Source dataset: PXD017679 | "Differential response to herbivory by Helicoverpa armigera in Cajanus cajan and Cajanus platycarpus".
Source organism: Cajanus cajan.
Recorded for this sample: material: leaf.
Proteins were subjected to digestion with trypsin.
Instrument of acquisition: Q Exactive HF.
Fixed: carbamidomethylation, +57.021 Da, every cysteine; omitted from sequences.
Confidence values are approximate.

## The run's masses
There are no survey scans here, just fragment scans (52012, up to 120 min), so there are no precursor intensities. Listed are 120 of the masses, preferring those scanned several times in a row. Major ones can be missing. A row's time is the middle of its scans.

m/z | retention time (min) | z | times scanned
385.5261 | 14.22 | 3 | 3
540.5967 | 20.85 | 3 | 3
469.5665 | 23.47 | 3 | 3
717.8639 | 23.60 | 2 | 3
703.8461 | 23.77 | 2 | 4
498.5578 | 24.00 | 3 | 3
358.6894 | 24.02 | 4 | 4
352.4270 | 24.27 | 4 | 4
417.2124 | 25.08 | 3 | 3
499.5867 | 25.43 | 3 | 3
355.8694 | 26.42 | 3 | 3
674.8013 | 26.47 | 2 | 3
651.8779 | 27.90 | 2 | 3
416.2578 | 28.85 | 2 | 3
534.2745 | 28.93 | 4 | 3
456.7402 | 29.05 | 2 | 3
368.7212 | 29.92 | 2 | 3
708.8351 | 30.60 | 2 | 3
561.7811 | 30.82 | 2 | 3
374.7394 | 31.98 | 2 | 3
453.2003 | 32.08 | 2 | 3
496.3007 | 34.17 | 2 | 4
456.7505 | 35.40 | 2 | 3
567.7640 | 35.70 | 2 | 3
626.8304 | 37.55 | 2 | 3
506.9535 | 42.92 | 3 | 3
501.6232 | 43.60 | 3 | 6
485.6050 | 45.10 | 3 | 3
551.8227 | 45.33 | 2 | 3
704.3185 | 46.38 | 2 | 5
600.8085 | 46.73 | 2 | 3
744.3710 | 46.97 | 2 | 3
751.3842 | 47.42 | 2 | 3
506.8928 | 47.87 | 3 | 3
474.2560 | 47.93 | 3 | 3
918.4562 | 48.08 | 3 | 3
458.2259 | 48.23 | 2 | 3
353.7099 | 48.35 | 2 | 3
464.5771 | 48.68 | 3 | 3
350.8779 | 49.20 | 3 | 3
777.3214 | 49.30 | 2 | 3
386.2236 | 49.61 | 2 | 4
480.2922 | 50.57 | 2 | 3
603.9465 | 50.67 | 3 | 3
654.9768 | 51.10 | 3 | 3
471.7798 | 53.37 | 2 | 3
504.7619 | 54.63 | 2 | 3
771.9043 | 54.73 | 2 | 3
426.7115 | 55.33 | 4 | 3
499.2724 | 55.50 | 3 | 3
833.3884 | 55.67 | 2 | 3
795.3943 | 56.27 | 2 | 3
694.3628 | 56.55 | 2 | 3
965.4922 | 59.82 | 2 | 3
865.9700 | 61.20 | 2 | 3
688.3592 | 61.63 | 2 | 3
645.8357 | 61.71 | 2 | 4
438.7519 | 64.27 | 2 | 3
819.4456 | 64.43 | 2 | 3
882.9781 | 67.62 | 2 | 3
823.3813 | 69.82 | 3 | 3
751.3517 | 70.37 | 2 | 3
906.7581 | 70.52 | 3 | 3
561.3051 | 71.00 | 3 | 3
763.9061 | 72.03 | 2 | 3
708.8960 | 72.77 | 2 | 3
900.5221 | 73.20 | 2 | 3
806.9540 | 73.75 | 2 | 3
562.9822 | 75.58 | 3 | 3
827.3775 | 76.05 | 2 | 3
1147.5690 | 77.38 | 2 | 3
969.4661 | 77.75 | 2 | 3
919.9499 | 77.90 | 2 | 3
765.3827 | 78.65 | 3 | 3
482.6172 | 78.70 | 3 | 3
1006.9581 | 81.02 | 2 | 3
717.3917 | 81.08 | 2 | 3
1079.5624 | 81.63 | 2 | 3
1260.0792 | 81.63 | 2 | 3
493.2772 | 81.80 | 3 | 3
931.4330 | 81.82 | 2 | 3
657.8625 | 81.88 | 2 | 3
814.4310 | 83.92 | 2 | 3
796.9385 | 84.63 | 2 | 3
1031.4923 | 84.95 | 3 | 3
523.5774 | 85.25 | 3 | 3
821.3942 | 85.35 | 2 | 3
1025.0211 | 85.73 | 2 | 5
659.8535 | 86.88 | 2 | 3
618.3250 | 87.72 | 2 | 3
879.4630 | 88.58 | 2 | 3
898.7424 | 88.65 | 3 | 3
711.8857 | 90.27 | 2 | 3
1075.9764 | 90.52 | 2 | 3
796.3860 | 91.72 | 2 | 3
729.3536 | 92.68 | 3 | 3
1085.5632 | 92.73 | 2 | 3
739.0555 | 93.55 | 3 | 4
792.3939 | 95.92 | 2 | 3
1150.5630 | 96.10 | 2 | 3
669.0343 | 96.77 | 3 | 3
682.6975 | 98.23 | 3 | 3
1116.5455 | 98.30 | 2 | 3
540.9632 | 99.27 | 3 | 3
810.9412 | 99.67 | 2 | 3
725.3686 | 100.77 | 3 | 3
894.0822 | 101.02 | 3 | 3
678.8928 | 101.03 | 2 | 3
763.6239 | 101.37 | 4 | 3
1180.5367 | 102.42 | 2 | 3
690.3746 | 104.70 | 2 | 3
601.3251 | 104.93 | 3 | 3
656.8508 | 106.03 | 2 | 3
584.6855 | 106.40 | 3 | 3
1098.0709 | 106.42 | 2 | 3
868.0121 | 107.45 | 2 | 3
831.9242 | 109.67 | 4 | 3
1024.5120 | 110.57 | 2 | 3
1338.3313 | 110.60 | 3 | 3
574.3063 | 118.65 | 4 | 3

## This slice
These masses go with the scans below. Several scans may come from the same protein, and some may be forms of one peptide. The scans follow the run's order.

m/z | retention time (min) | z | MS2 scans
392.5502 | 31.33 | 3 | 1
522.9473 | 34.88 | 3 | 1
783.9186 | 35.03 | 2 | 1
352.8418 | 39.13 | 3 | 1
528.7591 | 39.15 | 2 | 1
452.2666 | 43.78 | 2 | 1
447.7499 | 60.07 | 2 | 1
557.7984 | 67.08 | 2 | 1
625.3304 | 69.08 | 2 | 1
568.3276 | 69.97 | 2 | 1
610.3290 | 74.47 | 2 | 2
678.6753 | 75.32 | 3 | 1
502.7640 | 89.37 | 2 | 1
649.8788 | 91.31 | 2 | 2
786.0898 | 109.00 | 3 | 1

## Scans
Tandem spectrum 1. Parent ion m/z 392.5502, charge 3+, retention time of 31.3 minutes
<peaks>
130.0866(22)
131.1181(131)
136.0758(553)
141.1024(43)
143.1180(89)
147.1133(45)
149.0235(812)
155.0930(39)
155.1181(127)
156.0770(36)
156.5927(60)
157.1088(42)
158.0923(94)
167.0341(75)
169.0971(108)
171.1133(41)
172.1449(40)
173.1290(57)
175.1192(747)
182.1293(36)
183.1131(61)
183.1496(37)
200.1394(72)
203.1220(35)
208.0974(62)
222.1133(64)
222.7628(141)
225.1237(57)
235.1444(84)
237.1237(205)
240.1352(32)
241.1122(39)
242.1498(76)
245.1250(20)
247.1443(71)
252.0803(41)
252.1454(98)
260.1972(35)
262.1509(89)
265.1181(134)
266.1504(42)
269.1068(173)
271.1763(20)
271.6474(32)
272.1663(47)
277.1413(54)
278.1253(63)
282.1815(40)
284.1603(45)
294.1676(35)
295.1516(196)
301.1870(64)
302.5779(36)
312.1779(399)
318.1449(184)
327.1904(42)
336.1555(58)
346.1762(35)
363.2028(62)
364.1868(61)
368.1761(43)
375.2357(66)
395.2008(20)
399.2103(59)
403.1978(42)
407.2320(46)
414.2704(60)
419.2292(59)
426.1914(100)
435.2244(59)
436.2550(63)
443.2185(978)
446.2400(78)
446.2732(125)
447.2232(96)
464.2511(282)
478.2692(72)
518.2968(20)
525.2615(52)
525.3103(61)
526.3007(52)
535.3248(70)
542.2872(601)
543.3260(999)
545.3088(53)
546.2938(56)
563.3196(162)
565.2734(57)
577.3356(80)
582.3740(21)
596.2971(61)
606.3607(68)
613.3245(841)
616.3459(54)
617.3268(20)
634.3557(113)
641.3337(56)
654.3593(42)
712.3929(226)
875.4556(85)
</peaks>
Rank 1: KATYVAVMHR
Confidence: very high, 99%
Lower-ranked matches: none
Source protein: Aminopeptidase (KK1_040231, A0A151R7C2)
Peak labels: 443.2185 y3+; 613.3245 y5+; 175.1192 y1+; 542.2872 y4+; 136.0758 imm. Y; 312.1779 y2+; 464.2511 b4+; 712.3929 y6+; 237.1237 internal TY-CO; 295.1516 y2-NH3+; 318.1449 internal ATY-H2O; 269.1068 internal MH; 563.3196 b5+; 265.1181 internal TY; 634.3557 b6+; 426.1914 y3-NH3+; 447.2232 b4-NH3+; 158.0923 y1-NH3+; 143.1180 internal VA-CO; 875.4556 y7+; 446.2400 b4-H2O+; 200.1394 b2+; 535.3248 a5+; 606.3607 a6+; 301.1870 b3+; 222.1133 y3++; 436.2550 a4+; 183.1131 b2-NH3+; 596.2971 y5-NH3+; 364.1868 internal TYV; 156.5927 y2++; 435.2244 internal ATYV; 336.1555 internal ATY; 546.2938 b5-NH3+; 616.3459 b6-H2O+; 545.3088 b5-H2O+; 525.2615 y4-NH3+; 284.1603 b3-NH3+; 368.1761 internal VMH; 157.1088 y1-H2O+; 171.1133 internal VA; 172.1449 a2+; 241.1122 internal MH-CO; 182.1293 b2-H2O+; 294.1676 y2-H2O+; 346.1762 internal TYV-H2O; 271.6474 y4++; 617.3268 b6-NH3+

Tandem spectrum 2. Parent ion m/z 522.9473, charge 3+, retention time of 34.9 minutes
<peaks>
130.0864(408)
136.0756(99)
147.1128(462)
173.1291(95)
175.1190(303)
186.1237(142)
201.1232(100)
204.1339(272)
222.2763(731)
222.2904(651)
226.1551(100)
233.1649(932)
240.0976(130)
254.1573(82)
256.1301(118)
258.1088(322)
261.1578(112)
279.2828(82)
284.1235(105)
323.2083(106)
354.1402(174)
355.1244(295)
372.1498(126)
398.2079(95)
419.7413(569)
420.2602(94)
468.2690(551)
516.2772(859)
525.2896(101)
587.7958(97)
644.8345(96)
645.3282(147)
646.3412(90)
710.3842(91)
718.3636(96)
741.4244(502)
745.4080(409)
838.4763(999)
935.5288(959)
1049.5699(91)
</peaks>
Rank 1: FIQENPPPKPSAGGK
Confidence: very high, 99%
Lower-ranked matches: none
Source protein: NAD(P)H-quinone oxidoreductase subunit S (KK1_021307, A0A151UCJ6)
Peak labels: 838.4763 y9+; 935.5288 y10+; 233.1649 a2+; 516.2772 y6+; 419.7413 y9++; 468.2690 y10++; 741.4244 y8+; 147.1128 y1+; 130.0864 y1-NH3+; 258.1088 internal QE; 204.1339 y2+; 354.1402 internal QEN-H2O; 645.3282 b12-NH3++; 186.1237 y2-H2O+; 240.0976 internal QE-H2O; 372.1498 internal QEN; 256.1301 internal PSA; 261.1578 b2+; 323.2083 internal PPK; 525.2896 y11++; 226.1551 internal PK; 644.8345 b12-H2O++; 420.2602 internal PPPK; 710.3842 y14++; 1049.5699 y11+

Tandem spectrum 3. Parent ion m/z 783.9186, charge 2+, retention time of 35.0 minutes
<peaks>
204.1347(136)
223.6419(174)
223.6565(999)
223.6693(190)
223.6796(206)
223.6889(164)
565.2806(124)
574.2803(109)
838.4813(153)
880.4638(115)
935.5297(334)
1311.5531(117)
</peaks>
Same neutral mass as scan 2, at another charge and at about the same time. Shared peaks include scan 2's y2+, y9+ and y10+.
Rank 1: FIQENPPPKPSAGGK
Confidence: low, 60%
Lower-ranked matches: anything else, low, 40%
Source protein: NAD(P)H-quinone oxidoreductase subunit S (KK1_021307, A0A151UCJ6), if the peptide is right
Peak labels: 935.5297 y10+; 838.4813 y9+; 204.1347 y2+

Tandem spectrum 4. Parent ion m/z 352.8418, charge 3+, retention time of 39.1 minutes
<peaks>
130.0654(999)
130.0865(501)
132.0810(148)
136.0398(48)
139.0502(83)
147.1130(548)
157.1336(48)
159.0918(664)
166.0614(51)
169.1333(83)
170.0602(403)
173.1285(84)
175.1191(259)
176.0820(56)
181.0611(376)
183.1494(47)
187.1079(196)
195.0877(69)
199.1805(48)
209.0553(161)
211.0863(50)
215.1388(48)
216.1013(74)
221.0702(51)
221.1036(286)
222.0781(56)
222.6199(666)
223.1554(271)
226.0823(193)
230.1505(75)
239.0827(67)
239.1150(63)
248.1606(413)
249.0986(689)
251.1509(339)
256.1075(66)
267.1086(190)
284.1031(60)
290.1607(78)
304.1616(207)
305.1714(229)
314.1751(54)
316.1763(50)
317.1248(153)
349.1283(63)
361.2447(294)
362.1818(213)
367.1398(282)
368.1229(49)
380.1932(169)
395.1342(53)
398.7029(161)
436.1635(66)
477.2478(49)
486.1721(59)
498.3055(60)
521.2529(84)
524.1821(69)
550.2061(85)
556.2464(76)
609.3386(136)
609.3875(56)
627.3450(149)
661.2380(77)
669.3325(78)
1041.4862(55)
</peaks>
Rank 1: ENWEHLTK
Confidence: very high, 99%
Lower-ranked matches: none
Source protein: Aminopeptidase (KK1_040231, A0A151R7C2)
Peak labels: 159.0918 imm. W; 147.1130 y1+; 130.0865 y1-NH3+; 248.1606 y2+; 361.2447 y3+; 305.1714 y5-H2O++; 362.1818 internal EHL-H2O; 226.0823 b2-H2O+; 380.1932 internal EHL; 398.7029 y6-NH3++; 627.3450 y5+; 609.3386 y5-H2O+; 230.1505 y2-H2O+; 216.1013 a2+; 498.3055 y4+; 314.1751 y5++

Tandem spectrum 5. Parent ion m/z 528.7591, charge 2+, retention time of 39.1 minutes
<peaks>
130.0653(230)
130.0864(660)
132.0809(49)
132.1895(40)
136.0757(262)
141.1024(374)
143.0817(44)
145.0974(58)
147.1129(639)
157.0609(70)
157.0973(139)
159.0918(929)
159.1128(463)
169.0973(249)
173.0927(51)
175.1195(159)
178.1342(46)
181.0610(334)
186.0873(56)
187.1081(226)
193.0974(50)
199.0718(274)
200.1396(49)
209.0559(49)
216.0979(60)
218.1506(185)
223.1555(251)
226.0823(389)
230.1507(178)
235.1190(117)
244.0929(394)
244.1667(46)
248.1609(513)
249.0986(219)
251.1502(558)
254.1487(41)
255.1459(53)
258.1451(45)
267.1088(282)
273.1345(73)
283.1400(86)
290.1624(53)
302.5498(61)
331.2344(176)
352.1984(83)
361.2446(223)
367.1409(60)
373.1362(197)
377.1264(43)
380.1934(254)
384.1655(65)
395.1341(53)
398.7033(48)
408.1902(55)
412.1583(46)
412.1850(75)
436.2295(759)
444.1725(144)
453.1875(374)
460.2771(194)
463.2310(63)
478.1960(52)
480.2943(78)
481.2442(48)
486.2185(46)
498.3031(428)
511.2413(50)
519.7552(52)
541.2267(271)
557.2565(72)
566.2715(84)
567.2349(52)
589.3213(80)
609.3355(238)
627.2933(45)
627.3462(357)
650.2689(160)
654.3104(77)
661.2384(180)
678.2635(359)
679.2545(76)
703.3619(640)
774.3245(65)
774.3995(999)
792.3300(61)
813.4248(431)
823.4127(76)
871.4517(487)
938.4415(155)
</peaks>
The same neutral mass as scan 4, at another charge and at about the same time. Recurring here: scan 4's y1+, y2+, y3+, y4+ and y5+.
Rank 1: ENWEHLTK
Confidence: very high, 99%
Lower-ranked matches: none
Source protein: Aminopeptidase (KK1_040231, A0A151R7C2)
Peak labels: 159.0918 imm. W; 130.0864 y1-NH3+; 147.1129 y1+; 248.1609 y2+; 813.4248 y6+; 498.3031 y4+; 244.0929 b2+; 226.0823 b2-H2O+; 453.1875 internal WEH; 678.2635 b5-H2O+; 627.3462 y5+; 380.1934 internal EHL; 609.3355 y5-H2O+; 361.2446 y3+; 230.1507 y2-H2O+; 566.2715 internal WEHL; 352.1984 internal HLT; 480.2943 y4-H2O+; 792.3300 b6-NH3+; 216.0979 a2+; 567.2349 internal NWEH; 519.7552 p-H2O++; 398.7033 y6-NH3++; 481.2442 internal EHLT; 412.1583 b3-H2O+

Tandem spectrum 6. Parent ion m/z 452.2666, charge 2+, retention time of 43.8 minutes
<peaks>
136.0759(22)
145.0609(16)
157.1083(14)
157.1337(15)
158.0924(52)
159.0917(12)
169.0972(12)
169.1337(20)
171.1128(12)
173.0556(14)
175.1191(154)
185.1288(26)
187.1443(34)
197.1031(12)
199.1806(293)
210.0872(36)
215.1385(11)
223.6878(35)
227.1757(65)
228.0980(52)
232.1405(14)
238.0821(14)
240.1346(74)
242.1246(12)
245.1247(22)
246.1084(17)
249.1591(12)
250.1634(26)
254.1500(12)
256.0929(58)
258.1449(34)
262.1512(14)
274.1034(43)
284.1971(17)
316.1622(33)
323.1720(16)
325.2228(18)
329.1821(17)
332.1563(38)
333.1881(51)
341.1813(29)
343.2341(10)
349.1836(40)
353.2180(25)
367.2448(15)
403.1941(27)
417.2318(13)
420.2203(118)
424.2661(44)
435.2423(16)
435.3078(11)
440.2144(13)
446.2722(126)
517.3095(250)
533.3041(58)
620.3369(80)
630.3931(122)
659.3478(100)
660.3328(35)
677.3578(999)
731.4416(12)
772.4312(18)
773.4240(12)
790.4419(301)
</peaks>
Rank 1: ILGSLASSR
Confidence: very high, 99%
Lower-ranked matches: none
Source protein: Aminopeptidase (KK1_040231, A0A151R7C2)
Peak labels: 677.3578 y7+; 790.4419 y8+; 199.1806 a2+; 175.1191 y1+; 420.2203 y4+; 659.3478 y7-H2O+; 620.3369 y6+; 240.1346 internal LGS-H2O; 227.1757 b2+; 533.3041 y5+; 228.0980 internal ASS-H2O; 158.0924 y1-NH3+; 349.1836 y3+; 332.1563 y3-NH3+; 660.3328 y7-NH3+; 258.1449 internal LGS; 403.1941 y4-NH3+; 185.1288 internal LA; 353.2180 b4-H2O+; 245.1247 y2-NH3+; 772.4312 y8-H2O+; 329.1821 internal GSLA; 246.1084 internal ASS; 284.1971 b3+; 145.0609 internal GS; 157.1337 internal LA-CO; 157.1083 y1-H2O+; 262.1512 y2+; 171.1128 internal LG

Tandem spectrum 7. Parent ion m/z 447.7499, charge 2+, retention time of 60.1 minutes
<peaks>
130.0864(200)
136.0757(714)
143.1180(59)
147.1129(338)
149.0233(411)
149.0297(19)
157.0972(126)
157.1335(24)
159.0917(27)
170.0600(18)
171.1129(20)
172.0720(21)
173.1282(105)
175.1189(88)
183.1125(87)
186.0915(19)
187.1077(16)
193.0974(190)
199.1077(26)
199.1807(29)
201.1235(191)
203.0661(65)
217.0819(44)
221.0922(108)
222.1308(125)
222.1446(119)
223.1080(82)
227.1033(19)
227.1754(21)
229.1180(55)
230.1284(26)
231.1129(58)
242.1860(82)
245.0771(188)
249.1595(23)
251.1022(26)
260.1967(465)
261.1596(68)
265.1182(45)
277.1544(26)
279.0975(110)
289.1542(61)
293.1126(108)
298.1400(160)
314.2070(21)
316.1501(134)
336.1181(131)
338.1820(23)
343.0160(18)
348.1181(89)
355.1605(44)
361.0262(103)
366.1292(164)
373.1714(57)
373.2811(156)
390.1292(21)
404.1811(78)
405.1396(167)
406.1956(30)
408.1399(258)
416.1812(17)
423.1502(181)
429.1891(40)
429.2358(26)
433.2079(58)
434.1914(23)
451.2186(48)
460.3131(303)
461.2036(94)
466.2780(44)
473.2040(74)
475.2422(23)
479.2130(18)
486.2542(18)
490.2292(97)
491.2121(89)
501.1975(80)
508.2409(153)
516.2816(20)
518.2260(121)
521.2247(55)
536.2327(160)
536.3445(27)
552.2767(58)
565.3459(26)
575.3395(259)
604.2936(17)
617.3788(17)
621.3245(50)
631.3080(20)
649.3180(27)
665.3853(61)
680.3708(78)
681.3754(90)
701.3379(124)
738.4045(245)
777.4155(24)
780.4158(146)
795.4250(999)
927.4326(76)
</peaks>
Rank 1: VGYDSLLK
Confidence: very high, 99%
Lower-ranked matches: none
Source protein: Aminopeptidase (KK1_040231, A0A151R7C2)
Peak labels: 795.4250 y7+; 136.0757 imm. Y; 260.1967 y2+; 147.1129 y1+; 460.3131 y4+; 575.3395 y5+; 738.4045 y6+; 130.0864 y1-NH3+; 423.1502 internal GYDS; 366.1292 internal YDS; 298.1400 internal DSL-H2O; 373.2811 y3+; 316.1501 internal DSL; 336.1181 internal GYD; 157.0972 b2+; 222.1446 y4-NH3++; 348.1181 internal YDS-H2O; 242.1860 y2-H2O+; 429.2358 internal DSLL; 777.4155 y7-H2O+; 314.2070 internal SLL; 479.2130 internal YDSL

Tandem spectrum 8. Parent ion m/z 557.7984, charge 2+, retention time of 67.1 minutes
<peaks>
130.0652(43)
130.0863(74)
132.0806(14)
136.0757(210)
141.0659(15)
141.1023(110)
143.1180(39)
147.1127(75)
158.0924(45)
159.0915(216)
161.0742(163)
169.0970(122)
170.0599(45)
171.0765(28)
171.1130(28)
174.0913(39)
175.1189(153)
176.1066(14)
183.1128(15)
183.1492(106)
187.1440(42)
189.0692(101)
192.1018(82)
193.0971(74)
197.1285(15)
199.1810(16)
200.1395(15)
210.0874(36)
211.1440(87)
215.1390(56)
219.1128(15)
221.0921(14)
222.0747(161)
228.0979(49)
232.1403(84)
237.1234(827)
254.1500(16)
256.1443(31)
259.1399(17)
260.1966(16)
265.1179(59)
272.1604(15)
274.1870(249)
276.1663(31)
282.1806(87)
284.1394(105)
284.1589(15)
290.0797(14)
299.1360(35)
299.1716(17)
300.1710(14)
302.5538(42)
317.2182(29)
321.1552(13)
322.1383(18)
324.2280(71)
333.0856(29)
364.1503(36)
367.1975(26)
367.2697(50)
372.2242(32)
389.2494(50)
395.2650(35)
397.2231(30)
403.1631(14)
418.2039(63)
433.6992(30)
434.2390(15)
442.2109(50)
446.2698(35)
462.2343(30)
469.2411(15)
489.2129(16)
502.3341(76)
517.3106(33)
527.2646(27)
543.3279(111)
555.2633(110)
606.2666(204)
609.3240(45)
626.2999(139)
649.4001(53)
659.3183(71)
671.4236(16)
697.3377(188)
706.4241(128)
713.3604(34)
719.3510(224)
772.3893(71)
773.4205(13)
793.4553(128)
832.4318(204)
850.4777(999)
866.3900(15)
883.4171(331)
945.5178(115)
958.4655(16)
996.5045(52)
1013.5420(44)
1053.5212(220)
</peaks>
Rank 1: TYGSGFLITR
Confidence: very high, 99%
Lower-ranked matches: none
Source protein: Aminopeptidase (KK1_040231, A0A151R7C2)
Peak labels: 850.4777 y8+; 237.1234 a2+; 136.0757 imm. Y; 175.1189 y1+; 706.4241 y6+; 793.4553 y7+; 502.3341 y4+; 265.1179 b2+; 649.4001 y5+; 996.5045 y9-NH3+; 389.2494 y3+; 158.0924 y1-NH3+; 1013.5420 y9+; 372.2242 y3-NH3+; 276.1663 y2+; 322.1383 b3+; 259.1399 y2-NH3+
Further peaks fit a co-eluting peptide: APLLLGCDVR (2+, m/z 557.31): 169.0970 b2+; 274.1870 y2+; 282.1806 b3+; 395.2650 b4+; 606.2666 y5+; 719.3510 y6+; 832.4318 y7+; 945.5178 y8+

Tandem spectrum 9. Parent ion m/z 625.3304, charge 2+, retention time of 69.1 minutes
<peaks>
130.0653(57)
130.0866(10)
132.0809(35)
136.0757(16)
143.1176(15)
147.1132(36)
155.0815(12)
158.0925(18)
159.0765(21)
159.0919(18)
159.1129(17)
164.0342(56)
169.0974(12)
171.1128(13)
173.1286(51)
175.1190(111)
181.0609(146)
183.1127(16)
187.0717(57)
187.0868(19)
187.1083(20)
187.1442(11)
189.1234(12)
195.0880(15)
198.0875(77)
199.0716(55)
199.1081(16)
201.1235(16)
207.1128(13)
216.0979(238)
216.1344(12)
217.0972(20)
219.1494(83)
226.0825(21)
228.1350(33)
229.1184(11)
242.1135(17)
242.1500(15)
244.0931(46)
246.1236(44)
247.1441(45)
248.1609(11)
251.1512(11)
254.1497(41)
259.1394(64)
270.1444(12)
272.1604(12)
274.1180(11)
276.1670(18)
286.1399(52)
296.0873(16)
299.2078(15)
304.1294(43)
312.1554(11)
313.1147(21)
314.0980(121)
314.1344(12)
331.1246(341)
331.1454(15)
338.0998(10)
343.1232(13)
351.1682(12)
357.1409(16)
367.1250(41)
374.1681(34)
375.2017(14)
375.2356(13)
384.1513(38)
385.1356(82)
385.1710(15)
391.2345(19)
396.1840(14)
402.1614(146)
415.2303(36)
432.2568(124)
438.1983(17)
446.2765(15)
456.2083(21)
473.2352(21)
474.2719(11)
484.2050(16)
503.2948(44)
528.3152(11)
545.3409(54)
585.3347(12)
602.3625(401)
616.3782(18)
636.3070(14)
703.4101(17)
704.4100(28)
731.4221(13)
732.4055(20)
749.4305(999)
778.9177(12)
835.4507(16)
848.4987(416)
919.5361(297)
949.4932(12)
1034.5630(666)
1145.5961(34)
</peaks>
Rank 1: SQDAVFGLGVTR
Confidence: very high, 99%
Lower-ranked matches: none
Source protein: Aminopeptidase (KK1_040231, A0A151R7C2)
Peak labels: 749.4305 y7+; 1034.5630 y10+; 848.4987 y8+; 602.3625 y6+; 331.1246 b3+; 919.5361 y9+; 216.0979 b2+; 402.1614 b4+; 432.2568 y4+; 314.0980 b3-NH3+; 175.1190 y1+; 219.1494 internal VF-CO; 385.1356 b4-NH3+; 198.0875 b2-H2O+; 259.1394 y2-NH3+; 187.0717 internal DA; 199.0716 b2-NH3+; 545.3409 y5+; 286.1399 internal DAV; 173.1286 internal VT-CO; 244.0931 internal QD; 247.1441 internal VF; 384.1513 b4-H2O+; 415.2303 y4-NH3+; 1145.5961 y11-NH3+; 374.1681 a4+; 228.1350 internal GLG; 313.1147 b3-H2O+; 159.0765 internal DA-CO; 732.4055 y7-NH3+; 276.1670 y2+; 158.0925 y1-NH3+; 484.2050 b5-NH3+; 183.1127 internal VT-H2O; 201.1235 internal VT; 143.1176 internal AV-CO; 375.2017 internal AVFG; 375.2356 y3+; 171.1128 internal AV; 731.4221 y7-H2O+; 585.3347 y6-NH3+; 528.3152 y5-NH3+

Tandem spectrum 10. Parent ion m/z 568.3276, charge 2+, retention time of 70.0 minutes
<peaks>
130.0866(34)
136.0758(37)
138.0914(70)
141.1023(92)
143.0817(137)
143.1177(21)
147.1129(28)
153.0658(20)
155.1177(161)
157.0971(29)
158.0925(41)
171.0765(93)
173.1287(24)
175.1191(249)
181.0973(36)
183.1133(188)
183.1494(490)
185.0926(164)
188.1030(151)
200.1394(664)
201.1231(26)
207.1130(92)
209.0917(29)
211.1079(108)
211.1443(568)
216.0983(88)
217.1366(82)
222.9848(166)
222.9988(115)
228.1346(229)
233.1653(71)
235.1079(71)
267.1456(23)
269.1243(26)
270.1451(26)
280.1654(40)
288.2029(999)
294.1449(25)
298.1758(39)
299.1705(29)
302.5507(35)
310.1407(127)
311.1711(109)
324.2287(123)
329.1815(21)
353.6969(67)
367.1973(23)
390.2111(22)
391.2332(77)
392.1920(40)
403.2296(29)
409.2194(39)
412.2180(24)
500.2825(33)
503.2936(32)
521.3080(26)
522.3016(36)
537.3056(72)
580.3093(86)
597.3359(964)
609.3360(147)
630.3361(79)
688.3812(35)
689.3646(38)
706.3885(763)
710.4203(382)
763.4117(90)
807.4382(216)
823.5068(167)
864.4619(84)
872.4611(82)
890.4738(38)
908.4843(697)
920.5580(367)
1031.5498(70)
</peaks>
Rank 1: NTPLLPPDIR
Confidence: very high, 99%
Lower-ranked matches: none
Source protein: Aminopeptidase (KK1_040231, A0A151R7C2)
Peak labels: 288.2029 y2+; 597.3359 y5+; 710.4203 y6+; 920.5580 y8+; 175.1191 y1+; 823.5068 y7+; 188.1030 a2+; 310.1407 internal PPD; 324.2287 internal PLL; 216.0983 b2+; 580.3093 y5-NH3+; 158.0925 y1-NH3+; 500.2825 y4+; 403.2296 y3+; 299.1705 y5++; 521.3080 b5-H2O+
Further peaks fit a co-eluting peptide: NLTTPSIFSR (2+, m/z 568.31): 228.1346 b2+; 329.1815 b3+; 409.2194 y3+; 522.3016 y4+; 609.3360 y5+; 706.3885 y6+; 807.4382 y7+; 908.4843 y8+

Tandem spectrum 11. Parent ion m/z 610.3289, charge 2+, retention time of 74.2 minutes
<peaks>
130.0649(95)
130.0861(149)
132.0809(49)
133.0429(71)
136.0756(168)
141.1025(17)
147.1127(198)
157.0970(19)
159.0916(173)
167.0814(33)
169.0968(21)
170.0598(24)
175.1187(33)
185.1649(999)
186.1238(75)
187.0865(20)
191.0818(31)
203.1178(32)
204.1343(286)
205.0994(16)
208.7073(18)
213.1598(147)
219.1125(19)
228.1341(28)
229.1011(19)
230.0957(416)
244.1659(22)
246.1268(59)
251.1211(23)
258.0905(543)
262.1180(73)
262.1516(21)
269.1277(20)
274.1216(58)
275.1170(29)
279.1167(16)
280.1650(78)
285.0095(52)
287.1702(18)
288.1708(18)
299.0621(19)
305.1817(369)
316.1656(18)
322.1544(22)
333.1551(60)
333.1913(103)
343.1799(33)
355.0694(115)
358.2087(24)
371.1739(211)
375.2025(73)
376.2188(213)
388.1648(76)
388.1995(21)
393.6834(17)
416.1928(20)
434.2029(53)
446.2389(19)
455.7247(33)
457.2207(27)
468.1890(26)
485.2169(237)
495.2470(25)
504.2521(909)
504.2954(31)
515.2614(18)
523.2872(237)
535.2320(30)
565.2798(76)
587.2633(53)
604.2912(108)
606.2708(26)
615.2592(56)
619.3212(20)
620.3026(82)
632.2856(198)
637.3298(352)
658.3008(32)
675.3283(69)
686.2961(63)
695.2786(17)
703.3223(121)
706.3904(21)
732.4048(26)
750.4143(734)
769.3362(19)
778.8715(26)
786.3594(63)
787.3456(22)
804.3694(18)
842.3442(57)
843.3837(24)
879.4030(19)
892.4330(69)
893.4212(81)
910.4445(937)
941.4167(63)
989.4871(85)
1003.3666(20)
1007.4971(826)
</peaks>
Rank 1: VIPCLNFATGK
Confidence: very high, 99%
Lower-ranked matches: none
Source protein: GPI-anchored protein At1g27950 (KK1_019865, A0A151U8S6)
Peak labels: 185.1649 a2+; 910.4445 y8+; 504.2521 y9++; 1007.4971 y9+; 750.4143 y7+; 258.0905 internal PC; 230.0957 internal PC-CO; 305.1817 y3+; 637.3298 y6+; 204.1343 y2+; 485.2169 internal PCLN; 523.2872 y5+; 376.2188 y4+; 371.1739 internal IPC; 632.2856 internal PCLNF; 147.1127 y1+; 130.0861 y1-NH3+; 213.1598 b2+; 703.3223 internal PCLNFA; 989.4871 y9-H2O+; 620.3026 y6-NH3+; 893.4212 y8-NH3+; 388.1648 internal CLN; 186.1238 y2-H2O+; 375.2025 internal LNF; 262.1180 internal NF; 133.0429 imm. C(cam); 892.4330 y8-H2O+; 333.1551 internal NFA; 246.1268 internal CL-CO; 274.1216 internal CL; 434.2029 internal NFAT; 455.7247 y8++; 535.2320 internal CLNF; 228.1341 internal LN; 732.4048 y7-H2O+; 495.2470 y9-H2O++; 358.2087 y4-H2O+; 619.3212 y6-H2O+; 219.1125 internal FA; 446.2389 internal LNFA; 287.1702 y3-H2O+

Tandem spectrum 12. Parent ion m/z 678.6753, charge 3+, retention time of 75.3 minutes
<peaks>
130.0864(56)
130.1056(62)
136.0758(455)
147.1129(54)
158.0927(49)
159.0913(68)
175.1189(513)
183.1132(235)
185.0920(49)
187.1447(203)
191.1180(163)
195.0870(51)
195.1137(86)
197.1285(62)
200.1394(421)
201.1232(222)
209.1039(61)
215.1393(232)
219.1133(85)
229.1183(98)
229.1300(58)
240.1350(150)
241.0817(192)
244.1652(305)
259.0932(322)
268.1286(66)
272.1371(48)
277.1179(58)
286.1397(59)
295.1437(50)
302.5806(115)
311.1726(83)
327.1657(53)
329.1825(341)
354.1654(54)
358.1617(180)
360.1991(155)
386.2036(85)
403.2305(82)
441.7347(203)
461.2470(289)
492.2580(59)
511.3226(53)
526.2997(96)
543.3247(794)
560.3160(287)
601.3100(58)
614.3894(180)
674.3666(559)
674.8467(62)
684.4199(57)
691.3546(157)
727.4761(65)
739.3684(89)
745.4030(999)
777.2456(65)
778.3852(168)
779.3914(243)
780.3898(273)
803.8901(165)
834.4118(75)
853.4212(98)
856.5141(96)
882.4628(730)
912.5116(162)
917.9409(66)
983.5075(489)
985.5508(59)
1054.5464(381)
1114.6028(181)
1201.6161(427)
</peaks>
Rank 1: AKEVEEFFATHAMPSIAR
Confidence: very high, 99%
Lower-ranked matches: none
Source protein: Aminopeptidase (KK1_040231, A0A151R7C2)
Peak labels: 745.4030 y7+; 543.3247 y5+; 882.4628 y8+; 674.3666 y6+; 175.1189 y1+; 983.5075 y9+; 1201.6161 y11+; 200.1394 b2+; 1054.5464 y10+; 329.1825 b3+; 259.0932 internal EE; 183.1132 b2-NH3+; 201.1232 internal SI; 441.7347 y8++; 241.0817 internal EE-H2O; 358.1617 internal EVE; 803.8901 y14++; 853.4212 y15++; 229.1183 internal EV; 526.2997 y5-NH3+; 739.3684 y13++; 311.1726 b3-H2O+; 917.9409 y16++; 674.8467 y12++; 209.1039 internal HA; 492.2580 y9++; 277.1179 internal EF; 229.1300 y2-NH3+; 601.3100 y11++; 295.1437 internal FF; 158.0927 y1-NH3+; 185.0920 internal PS
Further peaks fit a co-eluting peptide: AFNPTQAEETYSMVTANR (3+, m/z 677.31): 219.1133 b2+; 360.1991 y3+; 461.2470 y4+; 560.3160 y5+; 691.3546 y6+; 778.3852 y7+

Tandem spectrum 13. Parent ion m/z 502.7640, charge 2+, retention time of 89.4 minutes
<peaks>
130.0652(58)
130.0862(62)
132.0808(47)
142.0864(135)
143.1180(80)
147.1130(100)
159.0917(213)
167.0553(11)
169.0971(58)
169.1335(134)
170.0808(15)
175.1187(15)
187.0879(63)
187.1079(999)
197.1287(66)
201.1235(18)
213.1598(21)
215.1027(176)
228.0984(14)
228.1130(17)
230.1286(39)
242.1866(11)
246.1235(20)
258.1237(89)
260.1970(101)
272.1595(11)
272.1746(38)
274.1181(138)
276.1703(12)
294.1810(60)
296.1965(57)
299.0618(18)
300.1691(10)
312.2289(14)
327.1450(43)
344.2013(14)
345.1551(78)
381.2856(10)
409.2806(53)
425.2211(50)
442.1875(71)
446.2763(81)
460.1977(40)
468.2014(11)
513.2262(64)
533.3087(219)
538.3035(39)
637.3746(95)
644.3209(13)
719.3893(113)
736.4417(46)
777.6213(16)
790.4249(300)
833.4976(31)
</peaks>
Rank 1: DVAWSWLK
Confidence: very high, 99%
Lower-ranked matches: none
Source protein: Aminopeptidase (KK1_040231, A0A151R7C2)
Peak labels: 187.1079 a2+; 790.4249 y6+; 533.3087 y4+; 159.0917 imm. W; 215.1027 b2+; 274.1181 internal WS; 719.3893 y5+; 260.1970 y2+; 147.1130 y1+; 258.1237 internal AW; 446.2763 y3+; 345.1551 internal AWS; 442.1875 internal WSW-H2O; 130.0862 y1-NH3+; 327.1450 internal AWS-H2O; 460.1977 internal WSW; 230.1286 internal AW-CO; 272.1746 internal WL-CO; 246.1235 internal WS-CO; 242.1866 y2-H2O+; 300.1691 internal WL
Further peaks fit a co-eluting peptide: AVPVVLMFK (2+, m/z 502.30): 294.1810 y2+; 425.2211 y3+; 538.3035 y4+; 637.3746 y5+; 736.4417 y6+; 833.4976 y7+

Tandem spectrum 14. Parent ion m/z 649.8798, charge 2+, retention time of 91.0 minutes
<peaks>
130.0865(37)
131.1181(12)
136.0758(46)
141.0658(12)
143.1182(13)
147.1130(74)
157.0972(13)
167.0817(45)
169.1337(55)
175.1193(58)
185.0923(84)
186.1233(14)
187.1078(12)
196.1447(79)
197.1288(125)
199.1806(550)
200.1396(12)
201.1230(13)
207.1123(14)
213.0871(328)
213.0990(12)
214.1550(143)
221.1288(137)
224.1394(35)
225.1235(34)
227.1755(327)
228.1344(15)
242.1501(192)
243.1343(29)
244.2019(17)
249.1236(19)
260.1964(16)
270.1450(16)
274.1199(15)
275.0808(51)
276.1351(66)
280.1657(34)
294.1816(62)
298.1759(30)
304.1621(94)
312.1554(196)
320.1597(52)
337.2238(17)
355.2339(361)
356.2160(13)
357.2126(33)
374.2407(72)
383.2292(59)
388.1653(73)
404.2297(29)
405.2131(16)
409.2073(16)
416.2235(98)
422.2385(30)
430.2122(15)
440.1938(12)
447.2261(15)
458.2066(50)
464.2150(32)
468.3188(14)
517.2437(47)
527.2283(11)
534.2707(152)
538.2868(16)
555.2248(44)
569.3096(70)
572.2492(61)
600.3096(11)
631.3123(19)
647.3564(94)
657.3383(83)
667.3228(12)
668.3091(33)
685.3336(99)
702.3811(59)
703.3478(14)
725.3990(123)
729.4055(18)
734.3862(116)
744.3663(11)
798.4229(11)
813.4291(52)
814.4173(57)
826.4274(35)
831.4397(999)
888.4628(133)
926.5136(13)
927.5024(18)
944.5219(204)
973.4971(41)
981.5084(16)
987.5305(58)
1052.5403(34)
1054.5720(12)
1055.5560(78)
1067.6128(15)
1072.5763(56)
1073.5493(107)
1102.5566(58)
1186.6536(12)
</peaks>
Rank 1: LLQLPSLCNLK
Confidence: very high, 99%
Lower-ranked matches: none
Source protein: GPI-anchored protein At1g27950 (KK1_019865, A0A151U8S6)
Peak labels: 831.4397 y7+; 199.1806 a2+; 355.2339 b3+; 227.1755 b2+; 944.5219 y8+; 242.1501 internal LQ; 534.2707 y4+; 214.1550 internal LQ-CO; 734.3862 y6+; 685.3336 internal PSLCNL; 416.2235 y7++; 647.3564 y5+; 185.0923 internal PS; 1055.5560 y9-NH3+; 147.1130 y1+; 388.1653 internal LCN; 374.2407 y3+; 572.2492 internal PSLCN; 814.4173 y7-NH3+; 1072.5763 y9+; 813.4291 y7-H2O+; 275.0808 internal CN; 458.2066 internal PSLC; 517.2437 y4-NH3+; 167.0817 internal PS-H2O; 130.0865 y1-NH3+; 280.1657 internal LPS-H2O; 357.2126 y3-NH3+; 298.1759 internal LPS; 927.5024 y8-NH3+; 337.2238 b3-H2O+; 260.1964 y2+; 274.1199 internal LC; 228.1344 internal NL; 468.3188 b4+; 201.1230 internal SL; 157.0972 internal PS-CO; 926.5136 y8-H2O+; 1054.5720 y9-H2O+; 200.1396 internal NL-CO
Further peaks fit a co-eluting peptide: VPDVYGVFQFK (2+, m/z 649.84): 197.1288 b2+; 294.1816 y2+; 312.1554 b3+; 422.2385 y3+; 569.3096 y4+; 631.3123 b6+; 725.3990 y6+; 888.4628 y7+; 987.5305 y8+; 1102.5566 y9+

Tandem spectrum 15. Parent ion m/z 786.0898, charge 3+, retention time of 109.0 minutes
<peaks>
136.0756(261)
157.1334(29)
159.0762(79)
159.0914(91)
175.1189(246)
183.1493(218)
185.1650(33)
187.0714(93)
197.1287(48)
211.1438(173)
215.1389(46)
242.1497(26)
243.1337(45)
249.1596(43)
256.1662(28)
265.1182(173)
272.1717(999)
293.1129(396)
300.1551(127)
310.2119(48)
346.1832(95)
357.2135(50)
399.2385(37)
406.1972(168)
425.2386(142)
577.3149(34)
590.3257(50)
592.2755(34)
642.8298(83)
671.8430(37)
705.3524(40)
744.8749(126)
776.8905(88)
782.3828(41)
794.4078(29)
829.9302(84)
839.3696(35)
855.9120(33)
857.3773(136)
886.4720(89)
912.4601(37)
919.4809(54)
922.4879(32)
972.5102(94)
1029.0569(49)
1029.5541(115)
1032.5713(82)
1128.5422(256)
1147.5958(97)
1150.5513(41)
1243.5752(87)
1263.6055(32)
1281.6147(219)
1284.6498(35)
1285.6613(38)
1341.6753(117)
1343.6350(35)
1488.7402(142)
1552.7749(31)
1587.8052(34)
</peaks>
Rank 1: GEILTALAVFGHDLTLDEASKR
Confidence: very high, 99%
Lower-ranked matches: none
Source protein: Aminopeptidase (KK1_040231, A0A151R7C2)
Peak labels: 175.1189 y1+; 1488.7402 y13+; 300.1551 b3+; 744.8749 y13++; 1341.6753 y12+; 1029.5541 y19++ iso1; 1147.5958 y10+; 972.5102 y18++; 187.0714 b2+; 886.4720 y16++; 829.9302 y15++; 642.8298 y11++; 1032.5713 y9+; 159.0762 a2+; 919.4809 y8+; 357.2135 internal TALA; 590.3257 y5+; 1029.0569 y19++; 705.3524 y6+; 1285.6613 y11+ iso1; 1284.6498 y11+; 1587.8052 y14+; 794.4078 y14++; 256.1662 internal ALA

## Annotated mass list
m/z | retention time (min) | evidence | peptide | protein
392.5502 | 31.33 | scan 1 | KATYVAVMHR | Aminopeptidase (A0A151R7C2)
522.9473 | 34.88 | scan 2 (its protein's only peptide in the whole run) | FIQENPPPKPSAGGK | NAD(P)H-quinone oxidoreductase subunit S (A0A151UCJ6) (rests on one peptide)
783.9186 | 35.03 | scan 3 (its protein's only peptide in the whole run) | FIQENPPPKPSAGGK (uncertain) | NAD(P)H-quinone oxidoreductase subunit S (A0A151UCJ6), if the peptide is right (rests on one peptide)
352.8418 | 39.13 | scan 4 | ENWEHLTK | Aminopeptidase (A0A151R7C2)
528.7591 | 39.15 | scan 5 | ENWEHLTK | Aminopeptidase (A0A151R7C2)
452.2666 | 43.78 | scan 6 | ILGSLASSR | Aminopeptidase (A0A151R7C2)
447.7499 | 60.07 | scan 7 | VGYDSLLK | Aminopeptidase (A0A151R7C2)
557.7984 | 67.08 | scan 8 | TYGSGFLITR | Aminopeptidase (A0A151R7C2)
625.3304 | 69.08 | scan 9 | SQDAVFGLGVTR | Aminopeptidase (A0A151R7C2)
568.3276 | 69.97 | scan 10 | NTPLLPPDIR | Aminopeptidase (A0A151R7C2)
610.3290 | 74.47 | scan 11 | VIPCLNFATGK | GPI-anchored protein At1g27950 (A0A151U8S6)
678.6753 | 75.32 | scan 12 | AKEVEEFFATHAMPSIAR | Aminopeptidase (A0A151R7C2)
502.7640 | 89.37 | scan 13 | DVAWSWLK | Aminopeptidase (A0A151R7C2)
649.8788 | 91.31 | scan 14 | LLQLPSLCNLK | GPI-anchored protein At1g27950 (A0A151U8S6)
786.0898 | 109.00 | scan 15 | GEILTALAVFGHDLTLDEASKR | Aminopeptidase (A0A151R7C2)

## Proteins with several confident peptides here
- Scans 1, 4, 5, 6, 7, 8, 9, 10, 12, 13 and 15: 10 peptides of Aminopeptidase (KK1_040231, A0A151R7C2). These scans cover residues 660-681, 690-709, 716-723, 737-745, 764-775, 779-804 and 819-836 of its 873 residues.
- Scans 11 and 14: 2 peptides of GPI-anchored protein At1g27950 (KK1_019865, A0A151U8S6). These scans cover residues 40-50 and 97-107 of its 189 residues.